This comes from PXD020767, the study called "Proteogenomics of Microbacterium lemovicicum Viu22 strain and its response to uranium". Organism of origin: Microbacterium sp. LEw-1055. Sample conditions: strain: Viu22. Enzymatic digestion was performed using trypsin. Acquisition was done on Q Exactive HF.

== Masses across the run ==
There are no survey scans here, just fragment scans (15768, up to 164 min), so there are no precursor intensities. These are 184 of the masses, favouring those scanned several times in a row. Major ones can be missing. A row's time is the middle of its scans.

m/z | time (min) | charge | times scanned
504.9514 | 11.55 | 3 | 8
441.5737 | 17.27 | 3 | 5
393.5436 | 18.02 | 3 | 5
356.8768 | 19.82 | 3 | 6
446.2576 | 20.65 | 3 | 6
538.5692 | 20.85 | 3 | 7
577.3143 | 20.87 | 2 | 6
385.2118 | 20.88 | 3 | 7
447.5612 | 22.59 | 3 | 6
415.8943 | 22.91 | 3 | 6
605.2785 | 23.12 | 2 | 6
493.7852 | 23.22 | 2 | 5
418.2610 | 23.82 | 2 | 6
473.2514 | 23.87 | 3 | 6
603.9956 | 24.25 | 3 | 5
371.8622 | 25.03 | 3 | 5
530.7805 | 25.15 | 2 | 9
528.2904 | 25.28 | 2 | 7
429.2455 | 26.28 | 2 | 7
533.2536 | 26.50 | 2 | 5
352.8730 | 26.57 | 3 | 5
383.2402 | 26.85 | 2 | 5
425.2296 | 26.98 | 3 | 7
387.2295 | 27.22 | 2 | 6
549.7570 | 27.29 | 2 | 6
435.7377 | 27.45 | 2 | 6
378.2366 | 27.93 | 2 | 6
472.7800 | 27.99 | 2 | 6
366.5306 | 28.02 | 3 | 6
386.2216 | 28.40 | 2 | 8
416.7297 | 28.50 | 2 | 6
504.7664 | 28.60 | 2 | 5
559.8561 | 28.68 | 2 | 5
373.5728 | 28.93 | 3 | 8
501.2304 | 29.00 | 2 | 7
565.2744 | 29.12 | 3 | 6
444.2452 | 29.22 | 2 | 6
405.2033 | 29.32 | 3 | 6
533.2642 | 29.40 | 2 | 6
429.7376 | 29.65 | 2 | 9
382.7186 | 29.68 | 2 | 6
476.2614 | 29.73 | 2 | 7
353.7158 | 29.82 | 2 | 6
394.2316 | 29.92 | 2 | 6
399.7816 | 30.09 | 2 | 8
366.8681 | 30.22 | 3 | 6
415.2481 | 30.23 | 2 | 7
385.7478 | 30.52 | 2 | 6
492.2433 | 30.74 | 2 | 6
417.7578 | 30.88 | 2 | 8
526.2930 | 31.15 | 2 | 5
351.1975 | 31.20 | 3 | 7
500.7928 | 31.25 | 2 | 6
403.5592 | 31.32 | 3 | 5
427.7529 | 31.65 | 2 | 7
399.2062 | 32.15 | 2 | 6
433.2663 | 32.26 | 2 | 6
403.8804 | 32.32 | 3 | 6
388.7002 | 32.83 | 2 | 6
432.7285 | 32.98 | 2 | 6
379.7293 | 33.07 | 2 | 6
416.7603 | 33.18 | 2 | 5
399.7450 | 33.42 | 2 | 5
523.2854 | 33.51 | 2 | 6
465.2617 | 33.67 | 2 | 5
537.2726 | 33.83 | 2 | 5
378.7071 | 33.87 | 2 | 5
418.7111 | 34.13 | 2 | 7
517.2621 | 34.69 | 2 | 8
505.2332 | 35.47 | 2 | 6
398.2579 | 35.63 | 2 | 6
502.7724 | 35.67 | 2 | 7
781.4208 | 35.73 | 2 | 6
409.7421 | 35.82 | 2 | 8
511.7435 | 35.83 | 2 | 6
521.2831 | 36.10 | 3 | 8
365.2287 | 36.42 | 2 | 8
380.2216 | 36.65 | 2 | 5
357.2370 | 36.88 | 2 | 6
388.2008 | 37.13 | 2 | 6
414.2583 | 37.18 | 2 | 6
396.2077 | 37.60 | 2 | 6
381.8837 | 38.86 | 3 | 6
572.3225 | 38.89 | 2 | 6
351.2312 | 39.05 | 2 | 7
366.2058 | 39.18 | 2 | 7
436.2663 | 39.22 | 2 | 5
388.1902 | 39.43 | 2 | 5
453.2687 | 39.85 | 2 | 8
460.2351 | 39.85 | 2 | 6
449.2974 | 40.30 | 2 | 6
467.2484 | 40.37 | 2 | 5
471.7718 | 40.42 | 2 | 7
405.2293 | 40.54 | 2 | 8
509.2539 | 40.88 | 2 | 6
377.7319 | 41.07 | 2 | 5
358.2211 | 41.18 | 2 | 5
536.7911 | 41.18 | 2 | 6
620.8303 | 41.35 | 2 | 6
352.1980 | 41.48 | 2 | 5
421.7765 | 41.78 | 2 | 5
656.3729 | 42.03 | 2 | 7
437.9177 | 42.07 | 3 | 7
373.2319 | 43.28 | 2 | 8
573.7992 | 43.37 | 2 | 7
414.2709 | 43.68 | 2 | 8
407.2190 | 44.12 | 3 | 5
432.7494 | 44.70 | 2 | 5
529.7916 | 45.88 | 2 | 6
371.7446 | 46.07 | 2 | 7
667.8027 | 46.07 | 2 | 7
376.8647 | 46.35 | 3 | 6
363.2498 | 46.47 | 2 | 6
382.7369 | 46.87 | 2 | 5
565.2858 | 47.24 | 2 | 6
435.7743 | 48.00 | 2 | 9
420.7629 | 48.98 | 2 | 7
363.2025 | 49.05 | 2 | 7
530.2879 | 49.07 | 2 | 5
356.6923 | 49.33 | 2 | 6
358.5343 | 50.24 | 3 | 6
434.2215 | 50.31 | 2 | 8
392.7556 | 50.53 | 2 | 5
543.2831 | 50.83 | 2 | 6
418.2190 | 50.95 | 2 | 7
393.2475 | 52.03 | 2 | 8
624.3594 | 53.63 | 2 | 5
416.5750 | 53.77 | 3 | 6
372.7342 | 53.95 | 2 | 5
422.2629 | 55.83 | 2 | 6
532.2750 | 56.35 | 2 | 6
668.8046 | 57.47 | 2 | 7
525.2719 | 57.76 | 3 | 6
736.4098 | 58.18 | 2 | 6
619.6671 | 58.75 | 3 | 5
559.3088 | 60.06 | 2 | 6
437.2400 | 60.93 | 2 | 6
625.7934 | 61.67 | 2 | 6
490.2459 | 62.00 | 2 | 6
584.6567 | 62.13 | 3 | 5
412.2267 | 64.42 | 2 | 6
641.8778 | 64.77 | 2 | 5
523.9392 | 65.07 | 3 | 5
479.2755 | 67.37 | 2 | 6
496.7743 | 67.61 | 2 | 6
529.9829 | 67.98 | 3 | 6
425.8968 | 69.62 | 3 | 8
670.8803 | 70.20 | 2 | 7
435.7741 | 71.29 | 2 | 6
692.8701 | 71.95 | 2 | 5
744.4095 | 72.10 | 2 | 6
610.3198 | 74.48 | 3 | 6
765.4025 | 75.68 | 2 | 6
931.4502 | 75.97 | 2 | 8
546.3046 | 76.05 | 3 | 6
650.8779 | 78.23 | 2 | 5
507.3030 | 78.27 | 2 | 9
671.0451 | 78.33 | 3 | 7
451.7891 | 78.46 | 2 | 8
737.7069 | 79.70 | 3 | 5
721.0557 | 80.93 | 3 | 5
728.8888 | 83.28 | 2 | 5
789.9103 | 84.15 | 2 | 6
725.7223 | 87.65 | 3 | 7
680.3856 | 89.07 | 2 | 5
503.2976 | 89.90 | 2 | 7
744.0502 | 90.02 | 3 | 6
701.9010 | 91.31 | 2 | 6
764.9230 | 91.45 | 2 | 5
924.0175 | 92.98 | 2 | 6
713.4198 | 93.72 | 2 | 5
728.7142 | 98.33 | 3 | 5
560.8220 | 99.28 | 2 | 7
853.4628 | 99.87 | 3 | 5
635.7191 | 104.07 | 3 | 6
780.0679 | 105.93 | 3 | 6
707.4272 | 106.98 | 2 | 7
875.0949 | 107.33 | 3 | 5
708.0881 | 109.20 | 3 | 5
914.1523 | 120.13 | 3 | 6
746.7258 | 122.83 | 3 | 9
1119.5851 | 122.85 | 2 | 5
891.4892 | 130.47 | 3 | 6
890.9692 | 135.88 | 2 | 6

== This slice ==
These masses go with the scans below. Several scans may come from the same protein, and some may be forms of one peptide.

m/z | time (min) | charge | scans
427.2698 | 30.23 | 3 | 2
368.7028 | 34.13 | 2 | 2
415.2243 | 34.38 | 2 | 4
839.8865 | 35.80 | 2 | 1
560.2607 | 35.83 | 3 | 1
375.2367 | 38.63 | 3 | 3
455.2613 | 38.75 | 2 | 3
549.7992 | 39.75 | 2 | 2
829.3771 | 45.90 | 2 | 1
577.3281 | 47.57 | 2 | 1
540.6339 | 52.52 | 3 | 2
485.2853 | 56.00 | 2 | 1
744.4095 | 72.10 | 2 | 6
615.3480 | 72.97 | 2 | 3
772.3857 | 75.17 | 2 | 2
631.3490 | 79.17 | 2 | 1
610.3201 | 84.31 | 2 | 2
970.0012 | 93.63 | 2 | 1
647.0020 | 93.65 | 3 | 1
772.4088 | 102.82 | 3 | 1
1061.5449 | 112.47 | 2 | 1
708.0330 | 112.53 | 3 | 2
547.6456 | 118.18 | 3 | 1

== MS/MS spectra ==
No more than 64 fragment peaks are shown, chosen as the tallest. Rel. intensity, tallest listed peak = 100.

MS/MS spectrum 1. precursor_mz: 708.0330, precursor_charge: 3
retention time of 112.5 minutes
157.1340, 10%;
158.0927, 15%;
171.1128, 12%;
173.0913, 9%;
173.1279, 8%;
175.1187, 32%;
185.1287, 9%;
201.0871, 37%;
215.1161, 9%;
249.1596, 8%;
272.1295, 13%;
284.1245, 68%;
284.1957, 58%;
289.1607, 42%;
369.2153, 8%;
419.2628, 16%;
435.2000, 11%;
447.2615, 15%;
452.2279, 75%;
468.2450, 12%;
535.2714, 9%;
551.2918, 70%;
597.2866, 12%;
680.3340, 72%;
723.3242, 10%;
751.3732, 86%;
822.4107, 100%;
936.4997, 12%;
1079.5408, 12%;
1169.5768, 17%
Peak annotations: y1 at 175.1187, y3 at 289.1607, y4 at 452.2279, y5 at 551.2918, y6 at 680.3340, y7 at 751.3732, y8 at 822.4107, y9²⁺ at 468.2450, y11 at 1079.5408, b2 at 171.1128, b3 at 284.1957, b4 at 447.2615, y1-NH3 at 158.0927, y2-NH3 at 215.1161, y4-NH3 at 435.2000, b12-H2O at 1169.5768, a4 at 419.2628, internal LA-CO at 157.1340, internal AE-CO at 173.0913, internal LA at 185.1287, internal AE at 201.0871, internal PAD at 284.1245, internal PADLAE at 597.2866
Assignment: LGLYPADLAEGSIAAEVYGGR
P(correct): 0.99

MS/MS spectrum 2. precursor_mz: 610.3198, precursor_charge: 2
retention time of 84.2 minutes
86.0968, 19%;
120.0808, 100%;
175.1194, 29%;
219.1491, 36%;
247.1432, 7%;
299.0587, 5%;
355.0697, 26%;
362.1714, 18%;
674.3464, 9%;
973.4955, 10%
Peak annotations: y1 at 175.1194, y6 at 674.3464, y9 at 973.4955, b2 at 247.1432, b3 at 362.1714, a2 at 219.1491, imm. L/I at 86.0968, imm. F at 120.0808
Assignment: FVDALAEAIDR
P(correct): 0.90

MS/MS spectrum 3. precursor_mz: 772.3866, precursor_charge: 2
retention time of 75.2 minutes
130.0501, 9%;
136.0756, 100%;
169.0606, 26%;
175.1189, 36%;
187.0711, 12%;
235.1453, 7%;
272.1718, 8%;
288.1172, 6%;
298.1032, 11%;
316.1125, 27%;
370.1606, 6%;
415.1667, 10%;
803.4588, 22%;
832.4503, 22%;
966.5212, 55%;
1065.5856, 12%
Peak annotations: y1 at 175.1189, y7 at 803.4588, y8 at 966.5212, y9 at 1065.5856, b2 at 187.0711, b3 at 316.1125, b2-H2O at 169.0606, b3-H2O at 298.1032, a3 at 288.1172, imm. Y at 136.0756
Assignment: EGEYVYTESVVLR
P(correct): 0.99

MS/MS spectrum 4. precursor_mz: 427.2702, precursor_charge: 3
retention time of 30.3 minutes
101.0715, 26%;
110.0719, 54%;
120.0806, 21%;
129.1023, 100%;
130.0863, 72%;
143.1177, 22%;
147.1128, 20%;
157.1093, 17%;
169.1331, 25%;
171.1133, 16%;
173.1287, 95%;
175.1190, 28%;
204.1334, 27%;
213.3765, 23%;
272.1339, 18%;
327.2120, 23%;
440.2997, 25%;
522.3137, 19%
Peak annotations: y1 at 147.1128, y2 at 204.1334, b3 at 327.2120, b4 at 440.2997, y1-H2O at 129.1023, y1-NH3 at 130.0863, b2-NH3²⁺ at 120.0806
Assignment: RVAILGRPNVGK
P(correct): 0.90
Protein: GTPase Der (der, A0A4Y4BCM1, Microbacterium maritypicum)

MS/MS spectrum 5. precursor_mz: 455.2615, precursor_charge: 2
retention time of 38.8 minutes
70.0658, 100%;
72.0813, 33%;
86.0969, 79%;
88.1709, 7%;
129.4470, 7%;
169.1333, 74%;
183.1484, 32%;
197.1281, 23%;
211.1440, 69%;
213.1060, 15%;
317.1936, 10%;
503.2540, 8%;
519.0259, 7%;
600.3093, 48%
Peak annotations: y3 at 317.1936, y5 at 503.2540, y6 at 600.3093, b2 at 211.1440, a2 at 183.1484, internal PV-CO at 169.1333, internal PV at 197.1281, imm. P at 70.0658, imm. V at 72.0813, imm. L/I at 86.0969
Assignment: IPVPGEARA
P(correct): 0.99

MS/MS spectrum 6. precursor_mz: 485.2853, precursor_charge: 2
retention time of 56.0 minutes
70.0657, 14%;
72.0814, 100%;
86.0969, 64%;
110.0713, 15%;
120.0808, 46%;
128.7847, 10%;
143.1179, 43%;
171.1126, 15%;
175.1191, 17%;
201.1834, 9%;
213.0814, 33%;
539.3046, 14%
Peak annotations: y1 at 175.1191, y4 at 539.3046, b2 at 171.1126, a2 at 143.1179, imm. V at 72.0814, imm. L/I at 86.0969, imm. H at 110.0713, imm. F at 120.0808
Assignment: VALFNIHR
P(correct): 0.55

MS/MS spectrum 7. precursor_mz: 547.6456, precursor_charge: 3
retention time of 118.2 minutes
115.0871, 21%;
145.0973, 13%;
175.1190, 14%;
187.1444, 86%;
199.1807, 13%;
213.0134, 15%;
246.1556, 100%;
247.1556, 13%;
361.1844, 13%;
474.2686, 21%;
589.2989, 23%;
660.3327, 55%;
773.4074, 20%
Peak annotations: y1 at 175.1190, y2 at 246.1556, y3 at 361.1844, y4 at 474.2686, y5 at 589.2989, y6 at 660.3327, y7 at 773.4074, a2 at 115.0871
Assignment: AAVLSEALLLADLDAR
P(correct): 0.90

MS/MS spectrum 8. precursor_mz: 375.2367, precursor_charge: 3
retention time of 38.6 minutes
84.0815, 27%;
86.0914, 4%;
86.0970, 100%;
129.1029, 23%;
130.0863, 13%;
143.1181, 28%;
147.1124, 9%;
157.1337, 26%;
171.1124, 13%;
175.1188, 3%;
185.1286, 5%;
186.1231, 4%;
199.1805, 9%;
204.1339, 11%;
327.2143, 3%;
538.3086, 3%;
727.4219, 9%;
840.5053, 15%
Relative to scan 4, this peptide measures about 156.10 Da lighter. Recurring here: scan 4's y1 and y2. Shifted by that mass: that scan's b3 to 171.1124 (b2 here).
Peak annotations: y1 at 147.1124, y2 at 204.1339, y7 at 727.4219, y8 at 840.5053, b2 at 171.1124, y1-H2O at 129.1029, y1-NH3 at 130.0863, y2-H2O at 186.1231, a2 at 143.1181, internal AI-CO at 157.1337, internal AI at 185.1286, internal LGR at 327.2143, imm. K-NH3 at 84.0815, imm. L/I at 86.0970
Assignment: VAILGRPNVGK
P(correct): 0.99
Protein: GTPase Der (der, A0A4Y4BCM1, Microbacterium maritypicum)

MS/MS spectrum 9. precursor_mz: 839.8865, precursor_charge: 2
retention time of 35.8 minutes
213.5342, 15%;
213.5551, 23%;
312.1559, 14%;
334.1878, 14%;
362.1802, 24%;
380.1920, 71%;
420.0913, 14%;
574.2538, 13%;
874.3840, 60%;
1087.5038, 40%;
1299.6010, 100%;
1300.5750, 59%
Peak annotations: y8 at 874.3840, y10 at 1087.5038, y12 at 1299.6010, b3 at 380.1920, b3-H2O at 362.1802, b5-H2O at 574.2538, internal PDV at 312.1559
Assignment: ELHPDVNPGEEASER
P(correct): 0.60

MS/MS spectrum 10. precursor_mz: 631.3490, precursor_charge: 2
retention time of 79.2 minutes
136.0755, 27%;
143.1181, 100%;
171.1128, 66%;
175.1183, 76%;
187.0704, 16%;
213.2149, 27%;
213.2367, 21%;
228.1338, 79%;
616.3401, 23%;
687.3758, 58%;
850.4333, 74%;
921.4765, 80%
Peak annotations: y1 at 175.1183, y5 at 616.3401, y6 at 687.3758, y7 at 850.4333, y8 at 921.4765, b2 at 171.1128, b3 at 228.1338, a2 at 143.1181, imm. Y at 136.0755
Assignment: GLGLAYAQELAR
P(correct): 0.99
Protein: Dehydrogenase (NS220_05860, A0A147EYN7, Microbacterium testaceum)

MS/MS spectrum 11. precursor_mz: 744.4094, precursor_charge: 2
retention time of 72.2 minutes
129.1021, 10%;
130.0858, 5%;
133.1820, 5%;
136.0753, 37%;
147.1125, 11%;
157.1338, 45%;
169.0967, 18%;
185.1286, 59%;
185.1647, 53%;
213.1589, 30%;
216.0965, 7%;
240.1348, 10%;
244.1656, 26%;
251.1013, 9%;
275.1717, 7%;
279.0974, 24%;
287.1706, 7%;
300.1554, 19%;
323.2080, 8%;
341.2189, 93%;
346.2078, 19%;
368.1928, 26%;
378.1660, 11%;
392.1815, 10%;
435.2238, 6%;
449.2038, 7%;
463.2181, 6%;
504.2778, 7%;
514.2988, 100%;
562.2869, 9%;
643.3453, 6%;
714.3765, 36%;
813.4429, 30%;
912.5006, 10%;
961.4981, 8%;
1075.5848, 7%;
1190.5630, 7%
Peak annotations: y1 at 147.1125, y2 at 275.1717, y3 at 346.2078, y5 at 514.2988, y6 at 643.3453, y7 at 714.3765, y8 at 813.4429, y10 at 1075.5848, b2 at 185.1286, y1-H2O at 129.1021, y1-NH3 at 130.0858, a2 at 157.1338, internal PA at 169.0967, internal PAA at 240.1348, internal DY-CO at 251.1013, internal DY at 279.0974, internal AID at 300.1554, internal PAAQ at 368.1928, internal DYV at 378.1660, internal IDY at 392.1815, internal AIDY at 463.2181, imm. Y at 136.0753
Assignment: IAIDYVVAEPAAQK
P(correct): 0.99

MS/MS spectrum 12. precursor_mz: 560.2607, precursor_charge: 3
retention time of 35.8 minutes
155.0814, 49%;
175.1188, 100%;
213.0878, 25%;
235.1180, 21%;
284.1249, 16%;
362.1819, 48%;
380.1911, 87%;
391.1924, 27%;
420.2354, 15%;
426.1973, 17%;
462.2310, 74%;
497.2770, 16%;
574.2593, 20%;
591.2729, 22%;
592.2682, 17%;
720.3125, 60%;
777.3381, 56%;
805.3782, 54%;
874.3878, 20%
Peak annotations: y1 at 175.1188, y3 at 391.1924, y4 at 462.2310, y5 at 591.2729, y6 at 720.3125, y7 at 777.3381, y8 at 874.3878, b3 at 380.1911, b5 at 592.2682, b7 at 805.3782, b3-H2O at 362.1819, b5-H2O at 574.2593, internal PG at 155.0814, internal PD at 213.0878, internal HP at 235.1180, internal PGE at 284.1249, internal PDVN at 426.1973
Assignment: ELHPDVNPGEEASER
P(correct): 0.99

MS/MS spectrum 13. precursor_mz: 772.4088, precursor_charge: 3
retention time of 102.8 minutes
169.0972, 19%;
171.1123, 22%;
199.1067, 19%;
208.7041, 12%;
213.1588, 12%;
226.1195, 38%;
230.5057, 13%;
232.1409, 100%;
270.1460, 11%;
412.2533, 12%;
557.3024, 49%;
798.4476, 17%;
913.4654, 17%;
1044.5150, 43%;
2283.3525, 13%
Peak annotations: y2 at 232.1409, y5 at 557.3024, y7 at 798.4476, y8 at 913.4654, y9 at 1044.5150, b2 at 199.1067, b3 at 270.1460, a2 at 171.1123, internal PA at 169.0972, internal LV at 213.1588, internal PAG at 226.1195
Assignment: TPAGLVLATGDFKMDQLPLDGR
P(correct): 0.90
Protein: Ribonuclease J (rnj, A0A2T7WX70, Microbacterium testaceum)

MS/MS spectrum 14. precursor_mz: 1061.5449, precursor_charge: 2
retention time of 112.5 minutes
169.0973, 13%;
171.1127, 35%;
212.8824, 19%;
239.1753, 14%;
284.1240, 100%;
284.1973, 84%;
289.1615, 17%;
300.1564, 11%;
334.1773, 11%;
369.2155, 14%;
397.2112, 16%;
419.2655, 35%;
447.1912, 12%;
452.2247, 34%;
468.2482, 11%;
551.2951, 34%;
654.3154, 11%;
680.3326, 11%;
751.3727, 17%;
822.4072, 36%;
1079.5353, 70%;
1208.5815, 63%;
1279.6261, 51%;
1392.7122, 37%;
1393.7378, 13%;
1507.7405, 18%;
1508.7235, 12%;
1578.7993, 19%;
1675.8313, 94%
Same neutral mass as scan 1, in a different charge state and at about the same time. Recurring here: that scan's b3, y3, y4, y5, y6, y7, y8 and y11.
Peak annotations: y3 at 289.1615, y4 at 452.2247, y5 at 551.2951, y6 at 680.3326, y7 at 751.3727, y8 at 822.4072, y11 at 1079.5353, y12 at 1208.5815, y13 at 1279.6261, y14 at 1392.7122, y15 at 1507.7405, y17 at 1675.8313, b2 at 171.1127, b3 at 284.1973, internal PA at 169.0973, internal PAD at 284.1240, internal ADL at 300.1564, internal GLY at 334.1773, internal PADLA at 468.2482
Assignment: LGLYPADLAEGSIAAEVYGGR
P(correct): 0.99

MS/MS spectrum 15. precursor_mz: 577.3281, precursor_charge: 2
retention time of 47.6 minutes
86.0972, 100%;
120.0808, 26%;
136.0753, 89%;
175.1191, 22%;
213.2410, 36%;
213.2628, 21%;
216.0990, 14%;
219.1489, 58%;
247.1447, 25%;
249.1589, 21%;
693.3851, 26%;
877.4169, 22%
Peak annotations: y1 at 175.1191, y7 at 693.3851, b2 at 247.1447, a2 at 219.1489, imm. L/I at 86.0972, imm. F at 120.0808
Assignment: FVLTPGGAVHR
P(correct): 0.90

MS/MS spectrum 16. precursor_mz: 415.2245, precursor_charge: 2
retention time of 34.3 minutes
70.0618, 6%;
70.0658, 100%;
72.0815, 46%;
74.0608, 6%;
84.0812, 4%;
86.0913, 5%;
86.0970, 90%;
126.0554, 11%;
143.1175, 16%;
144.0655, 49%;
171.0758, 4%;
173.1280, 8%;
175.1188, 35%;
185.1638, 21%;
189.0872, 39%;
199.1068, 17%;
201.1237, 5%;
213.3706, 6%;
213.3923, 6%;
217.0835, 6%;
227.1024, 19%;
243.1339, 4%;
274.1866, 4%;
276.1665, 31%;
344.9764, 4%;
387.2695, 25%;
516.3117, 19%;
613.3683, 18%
Peak annotations: y1 at 175.1188, y2 at 274.1866, y3 at 387.2695, y4 at 516.3117, y5 at 613.3683, b2 at 217.0835, a2 at 189.0872, internal TP at 199.1068, internal PE at 227.1024, internal EI at 243.1339, imm. P at 70.0658, imm. V at 72.0815, imm. T at 74.0608, imm. L/I at 86.0970
Assignment: DTPEIVR
P(correct): 0.98

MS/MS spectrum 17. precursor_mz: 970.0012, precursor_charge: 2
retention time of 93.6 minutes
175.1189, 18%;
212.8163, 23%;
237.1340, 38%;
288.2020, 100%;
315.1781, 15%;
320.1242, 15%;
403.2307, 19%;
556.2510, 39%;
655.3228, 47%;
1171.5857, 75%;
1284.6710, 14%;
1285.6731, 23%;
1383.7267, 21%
Peak annotations: y1 at 175.1189, y2 at 288.2020, y3 at 403.2307, y10 at 1171.5857, y11 at 1284.6710, y12 at 1383.7267, b3 at 320.1242, b5 at 556.2510, b6 at 655.3228, internal VH at 237.1340
Assignment: GFDVHVLPQDVTIDDIR
P(correct): 0.90

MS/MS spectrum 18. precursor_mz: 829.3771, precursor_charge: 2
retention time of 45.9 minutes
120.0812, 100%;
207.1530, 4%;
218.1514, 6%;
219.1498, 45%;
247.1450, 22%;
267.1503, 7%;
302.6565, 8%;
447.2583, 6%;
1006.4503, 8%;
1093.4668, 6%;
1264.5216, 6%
Peak annotations: y2 at 218.1514, y4 at 447.2583, y10 at 1006.4503, y11 at 1093.4668, b2 at 247.1450, a2 at 219.1498, imm. F at 120.0812
Assignment: VFFGNSGSDANDTQAK
P(correct): 0.90

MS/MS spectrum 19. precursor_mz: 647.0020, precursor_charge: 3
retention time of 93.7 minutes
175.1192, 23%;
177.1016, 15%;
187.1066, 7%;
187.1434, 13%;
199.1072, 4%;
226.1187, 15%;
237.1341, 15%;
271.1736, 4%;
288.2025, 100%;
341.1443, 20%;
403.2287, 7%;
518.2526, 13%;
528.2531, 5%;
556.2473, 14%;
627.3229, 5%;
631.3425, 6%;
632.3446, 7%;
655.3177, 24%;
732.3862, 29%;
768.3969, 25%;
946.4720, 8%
The same neutral mass as scan 17, in a different charge state and at about the same time. Shared peaks include that scan's b5, b6, y1, y2 and y3.
Peak annotations: y1 at 175.1192, y2 at 288.2025, y3 at 403.2287, y4 at 518.2526, y5 at 631.3425, y6 at 732.3862, y8 at 946.4720, b5 at 556.2473, b6 at 655.3177, b7 at 768.3969, y2-NH3 at 271.1736, a2 at 177.1016, a5 at 528.2531, a6 at 627.3229, internal PQ at 226.1187, internal VH at 237.1341, internal PQD at 341.1443
Assignment: GFDVHVLPQDVTIDDIR
P(correct): 0.99

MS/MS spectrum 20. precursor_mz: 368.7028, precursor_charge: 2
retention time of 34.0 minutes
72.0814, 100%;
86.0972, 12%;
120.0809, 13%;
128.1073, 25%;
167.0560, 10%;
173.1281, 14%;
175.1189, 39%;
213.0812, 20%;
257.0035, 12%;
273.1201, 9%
Peak annotations: b4 at 273.1201, imm. L/I at 86.0972, imm. F at 120.0809
Assignment: GGASFLGK
P(correct): 0.35

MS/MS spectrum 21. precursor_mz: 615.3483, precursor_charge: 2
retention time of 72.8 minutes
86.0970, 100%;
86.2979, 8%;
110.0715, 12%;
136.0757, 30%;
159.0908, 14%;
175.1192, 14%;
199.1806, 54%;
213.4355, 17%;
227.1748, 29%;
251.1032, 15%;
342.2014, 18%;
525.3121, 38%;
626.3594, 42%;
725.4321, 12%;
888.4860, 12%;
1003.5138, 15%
Peak annotations: y1 at 175.1192, y5 at 525.3121, y6 at 626.3594, y7 at 725.4321, y8 at 888.4860, y9 at 1003.5138, b2 at 227.1748, b3 at 342.2014, a2 at 199.1806, imm. L/I at 86.0970, imm. Y at 136.0757
Assignment: LLDYVTPPGVR
P(correct): 0.99

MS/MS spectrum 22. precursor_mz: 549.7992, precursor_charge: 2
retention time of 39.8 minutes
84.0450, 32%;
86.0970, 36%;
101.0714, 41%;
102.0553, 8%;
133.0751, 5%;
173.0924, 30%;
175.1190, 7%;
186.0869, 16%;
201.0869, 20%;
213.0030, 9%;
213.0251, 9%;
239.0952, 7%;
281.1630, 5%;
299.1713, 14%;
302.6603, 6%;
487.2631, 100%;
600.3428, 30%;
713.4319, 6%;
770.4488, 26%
Peak annotations: y1 at 175.1190, y5 at 487.2631, y6 at 600.3428, y7 at 713.4319, y8 at 770.4488, b2 at 201.0869, a2 at 173.0924, internal QG at 186.0869, internal QGL at 299.1713, imm. E-H2O at 84.0450, imm. L/I at 86.0970, imm. Q at 101.0714, imm. E at 102.0553
Assignment: AEQGLIPAGSR
P(correct): 0.99

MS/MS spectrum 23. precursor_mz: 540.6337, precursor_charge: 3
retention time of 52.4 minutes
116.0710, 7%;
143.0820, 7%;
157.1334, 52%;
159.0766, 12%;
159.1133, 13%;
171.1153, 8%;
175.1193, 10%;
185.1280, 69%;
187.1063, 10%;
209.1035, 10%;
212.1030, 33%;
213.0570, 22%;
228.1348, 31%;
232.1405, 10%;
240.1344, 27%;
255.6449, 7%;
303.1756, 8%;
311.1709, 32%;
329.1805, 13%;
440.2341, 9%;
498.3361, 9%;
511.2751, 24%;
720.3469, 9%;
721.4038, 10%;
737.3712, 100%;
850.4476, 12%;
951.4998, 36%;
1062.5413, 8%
Peak annotations: y1 at 175.1193, y2 at 232.1405, y3 at 303.1756, y4 at 440.2341, y5 at 511.2751, y7 at 737.3712, y8 at 850.4476, y9 at 951.4998, b2 at 185.1280, y7-NH3 at 720.3469, y10-NH3 at 1062.5413, a2 at 157.1334, internal AA at 143.0820, internal AS at 159.0766, internal SV-CO at 159.1133, internal SV at 187.1063, internal AH at 209.1035, internal VQ at 228.1348, internal VQT-H2O at 311.1709, internal VQT at 329.1805
Assignment: IAASVVQTLPEAHAGR
P(correct): 0.99

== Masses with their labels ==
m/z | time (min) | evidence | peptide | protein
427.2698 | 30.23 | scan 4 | RVAILGRPNVGK | der
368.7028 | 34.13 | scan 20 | GGASFLGK (only a guess) | -
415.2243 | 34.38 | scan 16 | DTPEIVR | -
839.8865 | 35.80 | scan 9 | ELHPDVNPGEEASER (uncertain) | -
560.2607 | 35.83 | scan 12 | ELHPDVNPGEEASER | -
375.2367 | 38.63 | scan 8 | VAILGRPNVGK | der
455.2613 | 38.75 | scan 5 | IPVPGEARA | -
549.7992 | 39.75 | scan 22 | AEQGLIPAGSR | -
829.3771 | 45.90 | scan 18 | VFFGNSGSDANDTQAK | -
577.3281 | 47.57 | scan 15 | FVLTPGGAVHR | -
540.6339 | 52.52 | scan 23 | IAASVVQTLPEAHAGR | -
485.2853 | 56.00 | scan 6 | VALFNIHR (uncertain) | -
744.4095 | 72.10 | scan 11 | IAIDYVVAEPAAQK | -
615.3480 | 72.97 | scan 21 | LLDYVTPPGVR | -
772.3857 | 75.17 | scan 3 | EGEYVYTESVVLR | -
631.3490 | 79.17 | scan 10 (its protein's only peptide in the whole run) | GLGLAYAQELAR | Dehydrogenase (A0A147EYN7) (rests on one peptide)
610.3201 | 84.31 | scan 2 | FVDALAEAIDR | -
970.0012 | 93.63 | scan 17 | GFDVHVLPQDVTIDDIR | -
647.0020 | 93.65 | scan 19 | GFDVHVLPQDVTIDDIR | -
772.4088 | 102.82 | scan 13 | TPAGLVLATGDFKMDQLPLDGR | rnj
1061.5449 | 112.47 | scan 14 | LGLYPADLAEGSIAAEVYGGR | -
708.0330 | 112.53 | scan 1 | LGLYPADLAEGSIAAEVYGGR | -
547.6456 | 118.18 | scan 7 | AAVLSEALLLADLDAR | -

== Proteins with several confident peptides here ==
- Scans 4 and 8: 2 peptides of GTPase Der (der, A0A4Y4BCM1, Microbacterium maritypicum). These scans cover residues 241-252 of its 506 residues.